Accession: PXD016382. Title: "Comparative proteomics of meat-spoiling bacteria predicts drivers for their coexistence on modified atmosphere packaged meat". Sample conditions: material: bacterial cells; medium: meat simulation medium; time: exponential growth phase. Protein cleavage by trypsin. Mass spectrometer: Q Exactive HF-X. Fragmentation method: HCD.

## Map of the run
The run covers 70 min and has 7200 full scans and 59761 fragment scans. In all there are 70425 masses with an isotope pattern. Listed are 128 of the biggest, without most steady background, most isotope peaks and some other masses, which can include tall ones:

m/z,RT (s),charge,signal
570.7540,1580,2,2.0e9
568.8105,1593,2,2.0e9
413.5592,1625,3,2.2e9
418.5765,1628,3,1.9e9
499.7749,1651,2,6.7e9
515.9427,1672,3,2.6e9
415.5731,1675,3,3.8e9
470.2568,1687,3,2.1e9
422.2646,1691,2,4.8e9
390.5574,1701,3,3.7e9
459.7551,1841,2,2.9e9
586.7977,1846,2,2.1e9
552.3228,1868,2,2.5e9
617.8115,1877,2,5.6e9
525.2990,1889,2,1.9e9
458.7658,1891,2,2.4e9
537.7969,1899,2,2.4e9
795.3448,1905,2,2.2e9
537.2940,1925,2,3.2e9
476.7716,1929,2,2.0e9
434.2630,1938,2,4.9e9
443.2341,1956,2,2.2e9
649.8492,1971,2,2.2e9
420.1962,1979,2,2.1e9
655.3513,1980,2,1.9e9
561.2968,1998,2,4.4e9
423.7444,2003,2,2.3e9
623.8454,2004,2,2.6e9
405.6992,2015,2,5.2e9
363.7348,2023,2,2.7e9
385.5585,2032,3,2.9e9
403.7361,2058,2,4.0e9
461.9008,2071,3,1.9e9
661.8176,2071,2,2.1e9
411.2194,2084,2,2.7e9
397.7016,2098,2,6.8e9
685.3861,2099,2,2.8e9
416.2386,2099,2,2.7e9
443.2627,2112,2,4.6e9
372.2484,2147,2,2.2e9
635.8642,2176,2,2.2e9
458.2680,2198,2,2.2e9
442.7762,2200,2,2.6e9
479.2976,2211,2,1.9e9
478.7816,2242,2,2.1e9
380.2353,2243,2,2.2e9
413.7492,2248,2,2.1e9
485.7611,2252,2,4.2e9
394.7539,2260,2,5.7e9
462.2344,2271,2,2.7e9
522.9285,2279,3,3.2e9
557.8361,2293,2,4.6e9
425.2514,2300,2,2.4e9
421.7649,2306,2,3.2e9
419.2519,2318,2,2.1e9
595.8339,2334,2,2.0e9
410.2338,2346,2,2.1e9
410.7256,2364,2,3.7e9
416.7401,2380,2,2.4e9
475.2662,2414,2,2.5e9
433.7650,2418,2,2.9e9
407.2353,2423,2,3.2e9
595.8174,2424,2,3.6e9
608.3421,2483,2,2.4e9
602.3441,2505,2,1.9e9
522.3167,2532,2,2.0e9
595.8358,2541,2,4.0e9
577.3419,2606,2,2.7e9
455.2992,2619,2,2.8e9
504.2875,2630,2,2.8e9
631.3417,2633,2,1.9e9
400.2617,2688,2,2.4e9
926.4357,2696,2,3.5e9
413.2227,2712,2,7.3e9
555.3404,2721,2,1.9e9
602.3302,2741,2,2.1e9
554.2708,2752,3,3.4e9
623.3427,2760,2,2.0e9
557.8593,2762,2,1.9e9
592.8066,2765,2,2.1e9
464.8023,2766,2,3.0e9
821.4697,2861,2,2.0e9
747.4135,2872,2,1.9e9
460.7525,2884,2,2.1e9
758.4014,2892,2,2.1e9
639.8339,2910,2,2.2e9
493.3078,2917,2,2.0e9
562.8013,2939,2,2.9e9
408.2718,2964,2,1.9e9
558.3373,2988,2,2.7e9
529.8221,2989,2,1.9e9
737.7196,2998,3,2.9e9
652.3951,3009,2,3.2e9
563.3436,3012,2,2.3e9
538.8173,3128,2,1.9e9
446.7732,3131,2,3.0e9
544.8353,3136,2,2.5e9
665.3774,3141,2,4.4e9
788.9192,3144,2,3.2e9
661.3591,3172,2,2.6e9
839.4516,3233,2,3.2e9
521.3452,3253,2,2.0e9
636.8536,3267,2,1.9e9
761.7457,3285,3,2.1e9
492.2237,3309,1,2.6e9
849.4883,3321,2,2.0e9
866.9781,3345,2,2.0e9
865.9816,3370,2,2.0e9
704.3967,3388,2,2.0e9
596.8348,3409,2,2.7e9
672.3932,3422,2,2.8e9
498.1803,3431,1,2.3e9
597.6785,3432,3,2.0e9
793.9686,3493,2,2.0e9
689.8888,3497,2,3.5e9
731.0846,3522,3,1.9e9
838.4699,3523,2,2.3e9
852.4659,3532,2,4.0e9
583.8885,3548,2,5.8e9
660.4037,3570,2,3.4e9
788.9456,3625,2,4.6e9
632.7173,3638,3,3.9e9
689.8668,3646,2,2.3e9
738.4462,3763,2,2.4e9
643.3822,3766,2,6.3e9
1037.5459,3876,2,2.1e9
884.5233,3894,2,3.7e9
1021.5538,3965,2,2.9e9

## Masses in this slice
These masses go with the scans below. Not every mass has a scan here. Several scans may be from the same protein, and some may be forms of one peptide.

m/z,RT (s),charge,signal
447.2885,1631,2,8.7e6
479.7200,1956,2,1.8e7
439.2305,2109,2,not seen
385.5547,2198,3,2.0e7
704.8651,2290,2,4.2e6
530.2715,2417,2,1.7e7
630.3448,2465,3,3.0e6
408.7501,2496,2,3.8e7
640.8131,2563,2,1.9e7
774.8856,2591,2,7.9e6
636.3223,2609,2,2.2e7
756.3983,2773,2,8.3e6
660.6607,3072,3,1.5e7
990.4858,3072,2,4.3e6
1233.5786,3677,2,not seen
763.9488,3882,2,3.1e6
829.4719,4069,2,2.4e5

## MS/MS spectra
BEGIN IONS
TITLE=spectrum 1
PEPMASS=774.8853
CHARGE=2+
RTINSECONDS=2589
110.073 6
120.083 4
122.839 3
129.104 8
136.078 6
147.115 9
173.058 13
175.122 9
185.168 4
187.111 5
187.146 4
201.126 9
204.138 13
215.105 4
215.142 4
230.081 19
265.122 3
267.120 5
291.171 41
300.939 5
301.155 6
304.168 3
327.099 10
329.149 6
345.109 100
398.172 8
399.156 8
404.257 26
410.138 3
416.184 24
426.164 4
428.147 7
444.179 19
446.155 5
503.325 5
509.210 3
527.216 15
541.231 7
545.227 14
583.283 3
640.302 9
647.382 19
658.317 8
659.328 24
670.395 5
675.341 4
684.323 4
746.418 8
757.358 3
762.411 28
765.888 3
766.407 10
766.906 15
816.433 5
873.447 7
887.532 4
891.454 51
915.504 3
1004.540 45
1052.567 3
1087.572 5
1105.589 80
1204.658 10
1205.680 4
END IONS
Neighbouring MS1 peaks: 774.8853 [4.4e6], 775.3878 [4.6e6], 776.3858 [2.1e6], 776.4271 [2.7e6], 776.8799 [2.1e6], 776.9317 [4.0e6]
Peak identities: y1 (147.115), y2 (204.138), y3 (291.171), y4 (404.257), y5 (503.325), y7 (647.382), y8 (762.411), y9 (891.454), y10 (1004.540), y11 (1105.589), y12 (1204.658), b2 (173.058), b3 (230.081), b4 (345.109), b5 (444.179), b6 (545.227), b7 (658.317), y1-H2O (129.104), y2-NH3 (187.111), y9-H2O (873.447), y11-H2O (1087.572), b4-H2O (327.099), b5-H2O (426.164), b6-H2O (527.216), b7-H2O (640.302), a5 (416.184), int. TL-CO (187.146), int. VT (201.126), int. DV (215.105), int. TL (215.142), int. GGDV (329.149)
Potential peptides:
1. DGGDVTLEDGSVISGK (0.99)
From: Ribonuclease Z (rnz, A0A1D2LRT5)

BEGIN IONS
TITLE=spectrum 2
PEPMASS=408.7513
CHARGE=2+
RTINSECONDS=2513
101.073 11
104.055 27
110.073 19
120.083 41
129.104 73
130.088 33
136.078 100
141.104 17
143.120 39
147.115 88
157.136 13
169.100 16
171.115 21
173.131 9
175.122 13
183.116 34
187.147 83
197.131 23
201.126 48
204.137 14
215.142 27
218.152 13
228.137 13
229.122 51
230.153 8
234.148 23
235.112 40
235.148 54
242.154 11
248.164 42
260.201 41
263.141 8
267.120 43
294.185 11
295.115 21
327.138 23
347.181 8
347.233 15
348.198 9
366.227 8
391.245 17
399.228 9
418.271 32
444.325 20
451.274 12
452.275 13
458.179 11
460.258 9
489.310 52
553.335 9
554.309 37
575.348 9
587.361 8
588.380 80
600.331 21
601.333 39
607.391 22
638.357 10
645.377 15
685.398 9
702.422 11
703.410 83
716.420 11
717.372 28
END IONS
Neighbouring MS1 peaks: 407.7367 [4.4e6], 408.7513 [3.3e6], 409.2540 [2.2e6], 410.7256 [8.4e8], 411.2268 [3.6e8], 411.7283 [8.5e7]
Peak identities: y1 (147.115), y2 (248.164), y4 (418.271), y5 (489.310), y6 (588.380), y7 (703.410), b2 (229.122), b4 (399.228), y1-H2O (129.104), y1-NH3 (130.088), y2-H2O (230.153), y7-H2O (685.398), a2 (201.126), int. VAG (228.137), int. AGL (242.154)
Potential peptides:
1. LDVAGLTK (0.99)
From: Ribonuclease Z (rnz, A0A1D2LRT5)

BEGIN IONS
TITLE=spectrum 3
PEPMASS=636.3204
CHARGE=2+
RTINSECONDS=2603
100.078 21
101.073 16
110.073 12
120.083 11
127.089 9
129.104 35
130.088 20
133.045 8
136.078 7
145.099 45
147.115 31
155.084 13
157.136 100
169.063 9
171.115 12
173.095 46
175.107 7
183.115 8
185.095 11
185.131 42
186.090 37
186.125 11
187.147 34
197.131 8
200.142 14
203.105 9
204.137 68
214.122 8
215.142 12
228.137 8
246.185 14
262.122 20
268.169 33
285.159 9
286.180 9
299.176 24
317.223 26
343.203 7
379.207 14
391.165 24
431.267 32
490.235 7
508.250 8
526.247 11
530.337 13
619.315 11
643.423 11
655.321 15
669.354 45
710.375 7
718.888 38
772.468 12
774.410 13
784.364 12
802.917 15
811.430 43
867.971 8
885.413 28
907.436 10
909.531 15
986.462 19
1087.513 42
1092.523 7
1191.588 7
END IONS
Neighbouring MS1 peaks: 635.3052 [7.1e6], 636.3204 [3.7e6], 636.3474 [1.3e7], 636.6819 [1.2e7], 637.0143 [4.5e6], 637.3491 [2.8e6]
Peak identities: y1 (147.115), y3 (379.207), y4 (508.250), y5 (655.321), y6 (784.364), y7 (885.413), y8 (986.462), y9 (1087.513), b2 (185.131), b3 (286.180), y1-H2O (129.104), y1-NH3 (130.088), y4-H2O (490.235), b3-H2O (268.169), a2 (157.136), Imm-F (120.083)
Potential peptides:
1. AITTTEFETMK (0.99)
From: Thioredoxin (CNY62_03835, A0A1D2KBJ1)
Likely co-fragmented peptide: ATIGQVGNEQHELVNIGK (3+, m/z 636.35): b2 (173.095), y2 (204.137), y3 (317.223), b4 (343.203), y4 (431.267), y5 (530.337), y6 (643.423), y7 (772.468), y8 (909.531)

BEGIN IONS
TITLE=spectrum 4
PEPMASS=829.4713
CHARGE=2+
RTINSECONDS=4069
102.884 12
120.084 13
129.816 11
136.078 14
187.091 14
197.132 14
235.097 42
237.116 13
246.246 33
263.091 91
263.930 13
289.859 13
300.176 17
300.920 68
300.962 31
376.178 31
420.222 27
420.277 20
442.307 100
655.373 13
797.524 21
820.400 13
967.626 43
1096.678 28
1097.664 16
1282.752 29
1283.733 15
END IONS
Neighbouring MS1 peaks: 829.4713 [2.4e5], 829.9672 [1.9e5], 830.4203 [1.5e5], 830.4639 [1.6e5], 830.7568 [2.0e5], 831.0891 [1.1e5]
Peak identities: y4 (442.307), y7 (797.524), y9 (967.626), y10 (1096.678), y11 (1282.752), b2 (263.091), b3 (376.178), a2 (235.097), int. PV (197.132), int. IW (300.176)
Potential peptides:
1. MMIWEGIELIPVVK (0.90)
From: CBS domain-containing protein (BTBSAS_10193, A0A1D2KCF5)

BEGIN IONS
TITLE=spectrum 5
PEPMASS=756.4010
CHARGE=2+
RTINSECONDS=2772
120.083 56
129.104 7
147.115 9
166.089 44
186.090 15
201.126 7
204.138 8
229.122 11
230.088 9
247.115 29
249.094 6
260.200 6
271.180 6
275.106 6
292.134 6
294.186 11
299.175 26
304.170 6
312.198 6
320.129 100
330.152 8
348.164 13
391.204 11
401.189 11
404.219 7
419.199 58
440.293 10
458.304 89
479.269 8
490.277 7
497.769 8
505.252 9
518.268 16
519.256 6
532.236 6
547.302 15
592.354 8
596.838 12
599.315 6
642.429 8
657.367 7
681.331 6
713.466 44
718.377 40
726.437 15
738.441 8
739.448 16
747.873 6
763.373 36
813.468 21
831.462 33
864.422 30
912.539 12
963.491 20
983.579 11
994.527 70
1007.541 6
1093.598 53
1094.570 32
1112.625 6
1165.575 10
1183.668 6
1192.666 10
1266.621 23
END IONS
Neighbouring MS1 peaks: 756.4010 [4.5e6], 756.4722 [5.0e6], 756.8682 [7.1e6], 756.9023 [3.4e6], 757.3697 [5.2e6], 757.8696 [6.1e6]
Peak identities: y1 (147.115), y4 (505.252), y6 (718.377), y7 (831.462), y8 (994.527), y8^2 (497.769), y9 (1093.598), y9^2 (547.302), y10 (1192.666), y10^2 (596.838), b3 (320.129), b4 (419.199), b5 (518.268), b6 (681.331), b9 (1007.541), y1-H2O (129.104), b4-H2O (401.189), a3 (292.134), a4 (391.204), a5 (490.277), int. GFV (304.170), Imm-F (120.083)
Potential peptides:
1. DGFVVYIGRPTC(cam)K (0.99)
From: Thioredoxin (CNY62_03835, A0A1D2KBJ1)
Likely co-fragmented peptide: VM(ox)TAMVTPFDAEGK (2+, m/z 756.87): y2 (204.138), b2 (247.115), b3 (348.164), y4 (404.219), y7 (763.373), y8 (864.422), y9 (963.491), y11 (1165.575), y12 (1266.621)

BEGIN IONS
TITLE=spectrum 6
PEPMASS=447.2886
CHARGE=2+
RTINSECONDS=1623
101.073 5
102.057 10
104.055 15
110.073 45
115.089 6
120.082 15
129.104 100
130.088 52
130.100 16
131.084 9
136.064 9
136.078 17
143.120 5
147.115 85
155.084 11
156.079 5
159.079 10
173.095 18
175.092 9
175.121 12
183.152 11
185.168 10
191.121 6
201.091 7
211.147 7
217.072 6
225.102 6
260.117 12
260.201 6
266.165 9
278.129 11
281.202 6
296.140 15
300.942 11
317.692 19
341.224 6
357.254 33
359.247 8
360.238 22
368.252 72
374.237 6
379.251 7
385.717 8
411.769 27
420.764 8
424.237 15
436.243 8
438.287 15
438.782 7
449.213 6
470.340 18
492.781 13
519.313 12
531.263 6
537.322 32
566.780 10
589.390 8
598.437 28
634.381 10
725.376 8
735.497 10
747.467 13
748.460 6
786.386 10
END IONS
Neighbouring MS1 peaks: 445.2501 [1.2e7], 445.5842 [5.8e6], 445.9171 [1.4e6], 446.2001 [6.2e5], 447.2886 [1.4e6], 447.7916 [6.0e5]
Peak identities: y1 (147.115), y2 (260.201), y3 (357.254), y4 (470.340), y5 (598.437), y6 (735.497), y6^2 (368.252), y7^2 (411.769), b2 (159.079), b3 (296.140), b4 (424.237), b5 (537.322), b6 (634.381), b6^2 (317.692), b7 (747.467), b7^2 (374.237), y1-H2O (129.104), y1-NH3 (130.088), b3-H2O (278.129), b5-H2O (519.313), a2 (131.084), parent-H2O^2 (438.287), int. LP-CO (183.152), int. LP (211.147), int. SH (225.102), int. HK (266.165), int. HKL (379.251), Imm-H (110.073)
Potential peptides:
1. ASHKLPIK (0.99)
From: Large ribosomal subunit protein uL16 (rplP, A0A1D2KCY3)

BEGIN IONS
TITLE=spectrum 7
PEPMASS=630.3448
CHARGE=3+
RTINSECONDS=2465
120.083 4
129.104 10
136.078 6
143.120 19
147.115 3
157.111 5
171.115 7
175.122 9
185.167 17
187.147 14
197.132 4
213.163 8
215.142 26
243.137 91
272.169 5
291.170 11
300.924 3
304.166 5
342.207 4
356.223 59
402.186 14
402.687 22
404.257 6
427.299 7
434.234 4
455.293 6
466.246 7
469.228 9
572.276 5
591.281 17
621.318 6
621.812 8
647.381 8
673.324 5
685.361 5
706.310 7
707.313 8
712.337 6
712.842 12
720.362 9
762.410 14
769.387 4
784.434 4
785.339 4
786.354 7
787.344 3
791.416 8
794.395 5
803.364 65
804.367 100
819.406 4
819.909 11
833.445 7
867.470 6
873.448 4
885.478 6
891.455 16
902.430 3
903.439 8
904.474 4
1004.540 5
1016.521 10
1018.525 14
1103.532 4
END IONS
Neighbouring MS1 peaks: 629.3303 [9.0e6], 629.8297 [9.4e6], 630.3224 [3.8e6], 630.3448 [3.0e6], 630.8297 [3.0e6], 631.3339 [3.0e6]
Against scan 1, the neutral mass is about 340.26 Da heavier. Shared peaks include scan 1's y1, y3, y4, y7, y8, y9 and y10. Shifted by that mass: scan 1's b4 to 685.361 (b7 here), b5 to 784.434 (b8 here), b6 to 885.478 (b9 here).
Peak identities: y1 (147.115), y3 (291.170), y4 (404.257), y7 (647.381), y8 (762.410), y9 (891.455), y10 (1004.540), b2 (213.163), b7 (685.361), b8 (784.434), b9 (885.478), y1-H2O (129.104), y9-H2O (873.448), b9-H2O (867.470), b9-H2O^2 (434.234), b16-NH3^2 (791.416), a2 (185.167)
Potential peptides:
1. VIKDGGDVTLEDGSVISGK (0.99)
From: Ribonuclease Z (rnz, A0A1D2LRT5)
Likely co-fragmented peptide: RPPDLPDYMR (2+, m/z 630.32): y1 (175.122), b4 (466.246), y3 (469.228), y6 (794.395), y9 (1103.532)

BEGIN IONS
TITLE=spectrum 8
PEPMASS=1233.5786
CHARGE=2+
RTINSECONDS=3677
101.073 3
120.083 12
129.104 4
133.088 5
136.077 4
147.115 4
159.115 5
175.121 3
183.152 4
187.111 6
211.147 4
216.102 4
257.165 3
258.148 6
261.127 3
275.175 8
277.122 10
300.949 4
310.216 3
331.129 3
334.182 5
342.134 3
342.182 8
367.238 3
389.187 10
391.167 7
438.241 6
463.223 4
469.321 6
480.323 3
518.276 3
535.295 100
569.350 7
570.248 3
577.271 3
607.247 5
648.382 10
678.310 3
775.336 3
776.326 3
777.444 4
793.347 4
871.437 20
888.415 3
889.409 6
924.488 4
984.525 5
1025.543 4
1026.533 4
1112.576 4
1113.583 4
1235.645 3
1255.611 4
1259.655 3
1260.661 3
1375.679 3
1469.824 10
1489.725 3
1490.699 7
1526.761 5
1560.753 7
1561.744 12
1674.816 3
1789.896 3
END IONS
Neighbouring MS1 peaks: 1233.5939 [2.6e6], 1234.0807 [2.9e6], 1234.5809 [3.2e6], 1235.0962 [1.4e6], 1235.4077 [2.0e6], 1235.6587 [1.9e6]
Peak identities: y1 (147.115), y2 (275.175), y3 (438.241), y4 (535.295), y5 (648.382), y7 (924.488), y8 (1025.543), y9 (1112.576), y10 (1259.655), y13 (1560.753), b2 (187.111), b3 (334.182), b4 (463.223), b5 (577.271), b7 (793.347), y1-H2O (129.104), y2-H2O (257.165), y2-NH3 (258.148), b7-H2O (775.336), b7-NH3 (776.326), b8-H2O (888.415), b8-NH3 (889.409), a2 (159.115), int. IP-CO (183.152), int. IP (211.147), int. NT (216.102), int. PY (261.127), int. FE (277.122), int. NTD (331.129), int. PYQ (389.187), int. FEN (391.167), Imm-Q (101.073), Imm-F (120.083), Imm-Y (136.077), y9 iso1 (1113.583), y10 iso1 (1260.661), y13 iso1 (1561.744)
Potential peptides:
1. SVFENTDIADDFSTFEIPYQK (0.90)
From: Ribonuclease Z (rnz, A0A1D2LRT5)

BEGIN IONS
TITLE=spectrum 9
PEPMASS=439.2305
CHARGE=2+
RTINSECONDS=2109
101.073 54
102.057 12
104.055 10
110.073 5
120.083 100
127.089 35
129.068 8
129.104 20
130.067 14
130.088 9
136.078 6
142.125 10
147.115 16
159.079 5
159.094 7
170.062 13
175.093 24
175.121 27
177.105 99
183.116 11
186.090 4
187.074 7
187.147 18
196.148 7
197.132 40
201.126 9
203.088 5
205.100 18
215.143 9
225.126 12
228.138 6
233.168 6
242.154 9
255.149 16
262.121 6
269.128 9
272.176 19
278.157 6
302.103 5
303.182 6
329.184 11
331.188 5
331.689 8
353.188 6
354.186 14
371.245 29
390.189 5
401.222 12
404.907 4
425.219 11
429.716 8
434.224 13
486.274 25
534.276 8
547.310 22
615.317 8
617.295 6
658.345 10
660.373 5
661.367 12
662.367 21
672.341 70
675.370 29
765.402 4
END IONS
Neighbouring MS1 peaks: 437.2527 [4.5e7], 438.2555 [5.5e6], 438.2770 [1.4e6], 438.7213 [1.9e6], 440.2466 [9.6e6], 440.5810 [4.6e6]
Peak identities: y1 (175.121), y2 (303.182), y3 (434.224), y4 (547.310), y5 (675.370), b2 (203.088), y5-NH3 (658.345), a2 (175.093), Imm-Q (101.073), Imm-M (104.055)
Potential peptides:
1. AMQLMQR (0.90)
From: CBS domain-containing protein (BTBSAS_10193, A0A1D2KCF5)

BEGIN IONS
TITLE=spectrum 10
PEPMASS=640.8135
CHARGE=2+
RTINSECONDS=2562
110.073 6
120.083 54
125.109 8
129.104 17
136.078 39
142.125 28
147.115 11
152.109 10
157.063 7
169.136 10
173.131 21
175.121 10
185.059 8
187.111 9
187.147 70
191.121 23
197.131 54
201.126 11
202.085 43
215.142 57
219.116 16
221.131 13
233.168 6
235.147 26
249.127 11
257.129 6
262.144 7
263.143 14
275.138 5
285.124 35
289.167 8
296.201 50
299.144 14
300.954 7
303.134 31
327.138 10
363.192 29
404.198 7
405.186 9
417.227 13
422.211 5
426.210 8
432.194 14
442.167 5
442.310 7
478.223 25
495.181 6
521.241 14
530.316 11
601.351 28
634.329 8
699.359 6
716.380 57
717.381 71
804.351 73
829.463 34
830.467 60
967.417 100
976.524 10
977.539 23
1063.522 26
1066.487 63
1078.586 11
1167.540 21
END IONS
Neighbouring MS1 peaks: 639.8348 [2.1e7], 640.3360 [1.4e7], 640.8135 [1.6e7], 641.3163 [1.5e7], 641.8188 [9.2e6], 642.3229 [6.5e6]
Peak identities: y1 (147.115), y2 (262.144), y3 (363.192), y4 (478.223), y6 (804.351), y7 (967.417), y8 (1066.487), y9 (1167.540), b2 (215.142), y1-H2O (129.104), b2-H2O (197.131), b3-H2O (296.201), a2 (187.147), int. VYY (426.210), int. YYD (442.167), int. YDTD (495.181), Imm-Y (136.078)
Potential peptides:
1. LTVYYYDTDK (0.99)
From: Thioredoxin (CNY62_03835, A0A1D2KBJ1)

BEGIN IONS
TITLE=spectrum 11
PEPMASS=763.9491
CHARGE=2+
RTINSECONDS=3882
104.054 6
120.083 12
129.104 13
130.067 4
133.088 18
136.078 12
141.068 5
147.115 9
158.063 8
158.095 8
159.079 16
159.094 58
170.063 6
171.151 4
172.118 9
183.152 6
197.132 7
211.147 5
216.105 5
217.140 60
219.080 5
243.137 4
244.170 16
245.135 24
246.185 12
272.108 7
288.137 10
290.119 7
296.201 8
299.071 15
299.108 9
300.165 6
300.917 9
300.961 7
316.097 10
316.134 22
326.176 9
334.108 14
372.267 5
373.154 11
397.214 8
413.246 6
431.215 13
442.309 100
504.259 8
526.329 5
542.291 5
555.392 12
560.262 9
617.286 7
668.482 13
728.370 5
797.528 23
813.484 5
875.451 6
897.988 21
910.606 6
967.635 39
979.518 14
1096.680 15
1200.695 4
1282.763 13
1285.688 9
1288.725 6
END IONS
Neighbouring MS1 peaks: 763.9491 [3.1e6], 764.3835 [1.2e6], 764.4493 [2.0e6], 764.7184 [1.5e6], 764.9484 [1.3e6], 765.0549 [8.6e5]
Against scan 4, the neutral mass is about 131.04 Da lighter. Recurring here: scan 4's y4, y7, y9, y10 and y11. Shifted by that mass: scan 4's b3 to 245.135 (b2 here).
Peak identities: y1 (147.115), y2 (246.185), y4 (442.309), y5 (555.392), y6 (668.482), y7 (797.528), y8 (910.606), y9 (967.635), y10 (1096.680), y11 (1282.763), b2 (245.135), b3 (431.215), b4 (560.262), b5 (617.286), y1-H2O (129.104), a2 (217.140), int. IP-CO (183.152), int. PV (197.132), int. IP (211.147), int. IE (243.137), int. WE-CO (288.137), int. PVV (296.201), int. WE (316.134), int. WEG (373.154), int. GIEL (413.246), Imm-M (104.054), Imm-W (159.094)
Potential peptides:
1. MIWEGIELIPVVK (0.99)
From: CBS domain-containing protein (BTBSAS_10193, A0A1D2KCF5)

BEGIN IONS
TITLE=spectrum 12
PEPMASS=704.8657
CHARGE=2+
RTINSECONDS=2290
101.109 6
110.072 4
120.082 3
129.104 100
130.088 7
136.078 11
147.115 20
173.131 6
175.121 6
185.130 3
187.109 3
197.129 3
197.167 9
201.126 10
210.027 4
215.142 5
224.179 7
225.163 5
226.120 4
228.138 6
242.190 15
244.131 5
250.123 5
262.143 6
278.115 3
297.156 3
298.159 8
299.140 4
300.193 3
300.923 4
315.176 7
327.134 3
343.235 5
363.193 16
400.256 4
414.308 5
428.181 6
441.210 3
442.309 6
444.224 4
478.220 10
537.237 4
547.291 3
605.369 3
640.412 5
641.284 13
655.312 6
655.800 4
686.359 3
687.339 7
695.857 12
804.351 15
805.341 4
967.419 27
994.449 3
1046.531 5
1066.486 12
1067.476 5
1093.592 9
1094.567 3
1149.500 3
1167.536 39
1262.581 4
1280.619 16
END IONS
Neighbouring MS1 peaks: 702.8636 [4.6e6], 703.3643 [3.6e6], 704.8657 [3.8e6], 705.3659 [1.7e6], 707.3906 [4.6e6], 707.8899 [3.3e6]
Relative to scan 10, this peptide measures about 128.10 Da heavier. Shared peaks include scan 10's y1, y2, y3, y4, y6, y7, y8 and y9.
Peak identities: y1 (147.115), y2 (262.143), y3 (363.193), y4 (478.220), y5 (641.284), y6 (804.351), y7 (967.419), y8 (1066.486), y9 (1167.536), y10 (1280.619), b2 (242.190), b3 (343.235), b4 (442.309), b5 (605.369), b8 (1046.531), y1-H2O (129.104), y1-NH3 (130.088), y2-H2O (244.131), b2-H2O (224.179), b2-NH3 (225.163), a1 (101.109), parent-H2O^2 (695.857), int. TV-CO (173.131), int. LT-H2O (197.129), int. TV (201.126), int. LT (215.142), Imm-Y (136.078)
Potential peptides:
1. KLTVYYYDTDK (0.99)
From: Thioredoxin (CNY62_03835, A0A1D2KBJ1)

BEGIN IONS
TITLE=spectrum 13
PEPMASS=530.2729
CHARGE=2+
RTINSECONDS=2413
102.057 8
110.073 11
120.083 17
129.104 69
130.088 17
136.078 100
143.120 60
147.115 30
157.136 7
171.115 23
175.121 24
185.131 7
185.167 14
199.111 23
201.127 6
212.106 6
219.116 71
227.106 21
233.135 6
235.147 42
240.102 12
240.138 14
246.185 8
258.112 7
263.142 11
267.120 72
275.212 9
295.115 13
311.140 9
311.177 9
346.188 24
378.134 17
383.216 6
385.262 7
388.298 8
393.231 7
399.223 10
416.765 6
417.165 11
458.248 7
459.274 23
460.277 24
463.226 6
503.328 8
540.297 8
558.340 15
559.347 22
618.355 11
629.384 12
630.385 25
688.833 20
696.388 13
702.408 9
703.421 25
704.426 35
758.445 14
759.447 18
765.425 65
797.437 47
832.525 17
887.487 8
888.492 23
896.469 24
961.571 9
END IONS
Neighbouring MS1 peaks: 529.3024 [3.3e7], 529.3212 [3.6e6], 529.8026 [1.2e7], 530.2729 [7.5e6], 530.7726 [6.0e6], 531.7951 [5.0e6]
Peak identities: y1 (147.115), y2 (275.212), y3 (388.298), y4 (503.328), y5 (618.355), y6 (765.425), y6^2 (383.216), y7 (896.469), b2 (295.115), y1-H2O (129.104), y1-NH3 (130.088), a2 (267.120), int. FDD (378.134), Imm-F (120.083), Imm-Y (136.078)
Potential peptides:
1. YMFDDLKK (0.99)
From: Ribonuclease Z (rnz, A0A1D2LRT5)
Likely co-fragmented peptide: GIEQAVIGNR (2+, m/z 528.80): b2 (171.115), y1 (175.121), y3 (346.188), y4 (459.274), y5 (558.340), y6 (629.384)

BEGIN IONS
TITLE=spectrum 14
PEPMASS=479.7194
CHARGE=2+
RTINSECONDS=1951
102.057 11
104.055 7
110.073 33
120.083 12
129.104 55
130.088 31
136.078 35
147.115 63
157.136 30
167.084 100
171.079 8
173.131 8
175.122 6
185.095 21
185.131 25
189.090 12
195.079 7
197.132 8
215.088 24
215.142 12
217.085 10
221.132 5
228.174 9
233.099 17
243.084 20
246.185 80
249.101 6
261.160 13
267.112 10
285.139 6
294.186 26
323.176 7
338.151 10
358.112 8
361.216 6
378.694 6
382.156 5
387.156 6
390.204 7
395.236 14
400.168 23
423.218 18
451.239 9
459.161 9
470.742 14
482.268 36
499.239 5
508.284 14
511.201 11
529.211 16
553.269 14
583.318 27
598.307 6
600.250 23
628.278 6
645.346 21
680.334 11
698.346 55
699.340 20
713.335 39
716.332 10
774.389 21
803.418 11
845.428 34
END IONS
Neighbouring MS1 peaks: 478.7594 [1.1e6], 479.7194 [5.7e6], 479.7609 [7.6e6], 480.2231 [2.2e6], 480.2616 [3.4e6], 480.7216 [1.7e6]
Peak identities: y1 (147.115), y2 (294.186), y3 (395.236), y4 (482.268), y5 (583.318), y6 (698.346), y1-H2O (129.104), y1-NH3 (130.088), y6-H2O (680.334), b2-H2O (243.084), b3-H2O (358.112), b4-H2O (459.161), a1 (102.057), a2 (233.099), Imm-M (104.055), Imm-F (120.083)
Potential peptides:
1. EMDTSTFK (0.99)
From: Thioredoxin (CNY62_03835, A0A1D2KBJ1)
Likely co-fragmented peptide: IAEHFDVK (2+, m/z 479.76): b2 (185.131), y2 (246.185), y3 (361.216), b4 (451.239), y4 (508.284), b5 (598.307), y5 (645.346), b6 (713.335), y6 (774.389), y7 (845.428)

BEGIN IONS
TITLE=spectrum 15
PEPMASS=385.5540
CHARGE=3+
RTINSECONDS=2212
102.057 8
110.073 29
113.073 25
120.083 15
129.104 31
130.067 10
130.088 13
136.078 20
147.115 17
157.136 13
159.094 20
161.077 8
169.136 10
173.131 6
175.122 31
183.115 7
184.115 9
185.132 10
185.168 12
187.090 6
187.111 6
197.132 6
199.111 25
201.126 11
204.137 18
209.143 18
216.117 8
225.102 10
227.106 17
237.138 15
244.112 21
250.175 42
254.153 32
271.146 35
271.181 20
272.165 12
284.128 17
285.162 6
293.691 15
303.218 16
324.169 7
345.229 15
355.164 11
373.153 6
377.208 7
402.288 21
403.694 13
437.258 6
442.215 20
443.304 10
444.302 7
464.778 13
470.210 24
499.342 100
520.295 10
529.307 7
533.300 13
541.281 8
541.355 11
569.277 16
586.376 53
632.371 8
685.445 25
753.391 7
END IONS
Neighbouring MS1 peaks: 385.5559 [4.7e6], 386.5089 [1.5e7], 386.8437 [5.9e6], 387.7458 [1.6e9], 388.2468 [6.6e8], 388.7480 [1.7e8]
Peak identities: y1 (175.122), y2 (303.218), y3 (402.288), y4 (499.342), y4^2 (250.175), y5 (586.376), y5^2 (293.691), y6 (685.445), y8^2 (464.778), b2 (227.106), b3 (284.128), b4 (470.210), b5 (569.277), y9-H2O^2 (520.295), a2 (199.111), a4 (442.215), a5 (541.281), int. PV-CO (169.136), int. VS (187.111), int. PV (197.132), int. GW-CO (216.117), int. GW (244.112), int. EGW (373.153), Imm-E (102.057), Imm-W (159.094)
Potential peptides:
1. PEGWVSPVKR (0.99)
From: Large ribosomal subunit protein uL16 (rplP, A0A1D2KCY3)

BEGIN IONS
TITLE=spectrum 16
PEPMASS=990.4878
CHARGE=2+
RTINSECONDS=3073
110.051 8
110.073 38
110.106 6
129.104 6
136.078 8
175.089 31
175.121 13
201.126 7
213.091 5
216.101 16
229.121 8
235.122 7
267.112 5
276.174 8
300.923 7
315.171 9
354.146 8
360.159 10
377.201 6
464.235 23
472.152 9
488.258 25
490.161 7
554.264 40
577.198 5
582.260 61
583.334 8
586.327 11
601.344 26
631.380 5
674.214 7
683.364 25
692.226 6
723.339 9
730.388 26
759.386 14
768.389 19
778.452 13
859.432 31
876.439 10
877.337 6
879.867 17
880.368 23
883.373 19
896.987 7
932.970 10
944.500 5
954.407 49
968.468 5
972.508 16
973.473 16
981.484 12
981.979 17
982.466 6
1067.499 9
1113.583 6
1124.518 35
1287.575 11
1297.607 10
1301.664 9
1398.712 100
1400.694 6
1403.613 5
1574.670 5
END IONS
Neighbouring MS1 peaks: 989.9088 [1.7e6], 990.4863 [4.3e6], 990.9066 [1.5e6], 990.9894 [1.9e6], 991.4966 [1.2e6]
Peak identities: y1 (175.121), y5 (683.364), y9 (1113.583), y11 (1301.664), y12 (1398.712), y13^2 (768.389), y16^2 (932.970), b2 (229.121), b5 (582.260), b12 (1297.607), y13-H2O^2 (759.386), a2 (201.126), a5 (554.264), parent-H2O^2 (981.484), parent-NH3^2 (981.979), int. SEH (354.146), Imm-H (110.073), Imm-Y (136.078)
Potential peptides:
1. DISEHPSTTTIDYLMTR (0.90)
From: CBS domain-containing protein (BTBSAS_10193, A0A1D2KCF5)

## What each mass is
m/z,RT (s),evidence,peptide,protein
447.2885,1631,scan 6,ASHKLPIK,rplP
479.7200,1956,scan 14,EMDTSTFK,Thioredoxin (A0A1D2KBJ1)
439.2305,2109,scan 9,AMQLMQR,CBS domain-containing protein (A0A1D2KCF5)
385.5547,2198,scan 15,PEGWVSPVKR,rplP
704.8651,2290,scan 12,KLTVYYYDTDK,Thioredoxin (A0A1D2KBJ1)
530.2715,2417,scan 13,YMFDDLKK,rnz
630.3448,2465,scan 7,VIKDGGDVTLEDGSVISGK,rnz
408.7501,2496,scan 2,LDVAGLTK,rnz
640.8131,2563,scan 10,LTVYYYDTDK,Thioredoxin (A0A1D2KBJ1)
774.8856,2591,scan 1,DGGDVTLEDGSVISGK,rnz
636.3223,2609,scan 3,AITTTEFETMK,Thioredoxin (A0A1D2KBJ1)
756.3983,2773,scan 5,DGFVVYIGRPTC(cam)K,Thioredoxin (A0A1D2KBJ1)
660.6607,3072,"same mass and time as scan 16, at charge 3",DISEHPSTTTIDYLMTR,CBS domain-containing protein (A0A1D2KCF5)
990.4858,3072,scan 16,DISEHPSTTTIDYLMTR,CBS domain-containing protein (A0A1D2KCF5)
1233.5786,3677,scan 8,SVFENTDIADDFSTFEIPYQK,rnz
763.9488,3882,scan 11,MIWEGIELIPVVK,CBS domain-containing protein (A0A1D2KCF5)
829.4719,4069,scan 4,MMIWEGIELIPVVK,CBS domain-containing protein (A0A1D2KCF5)

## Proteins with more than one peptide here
- Scans 1, 2, 7, 8 and 13: 5 peptides of Ribonuclease Z (rnz, A0A1D2LRT5). These scans cover residues 158-165, 176-194, 274-281 and 288-308 of its 308 residues.
- Scans 3, 5, 10, 12 and 14: 5 peptides of Thioredoxin (CNY62_03835, A0A1D2KBJ1). These scans cover residues 32-50, 54-66 and 83-93 of its 149 residues.
- Scans 4, 9, 11 and 16: 4 peptides of CBS domain-containing protein (BTBSAS_10193, A0A1D2KCF5). These scans cover residues 242-258, 275-288 and 305-311 of its 437 residues.
- Scans 6 and 15: 2 peptides of Large ribosomal subunit protein uL16 (rplP, A0A1D2KCY3). These scans cover residues 90-99 and 121-128 of its 144 residues.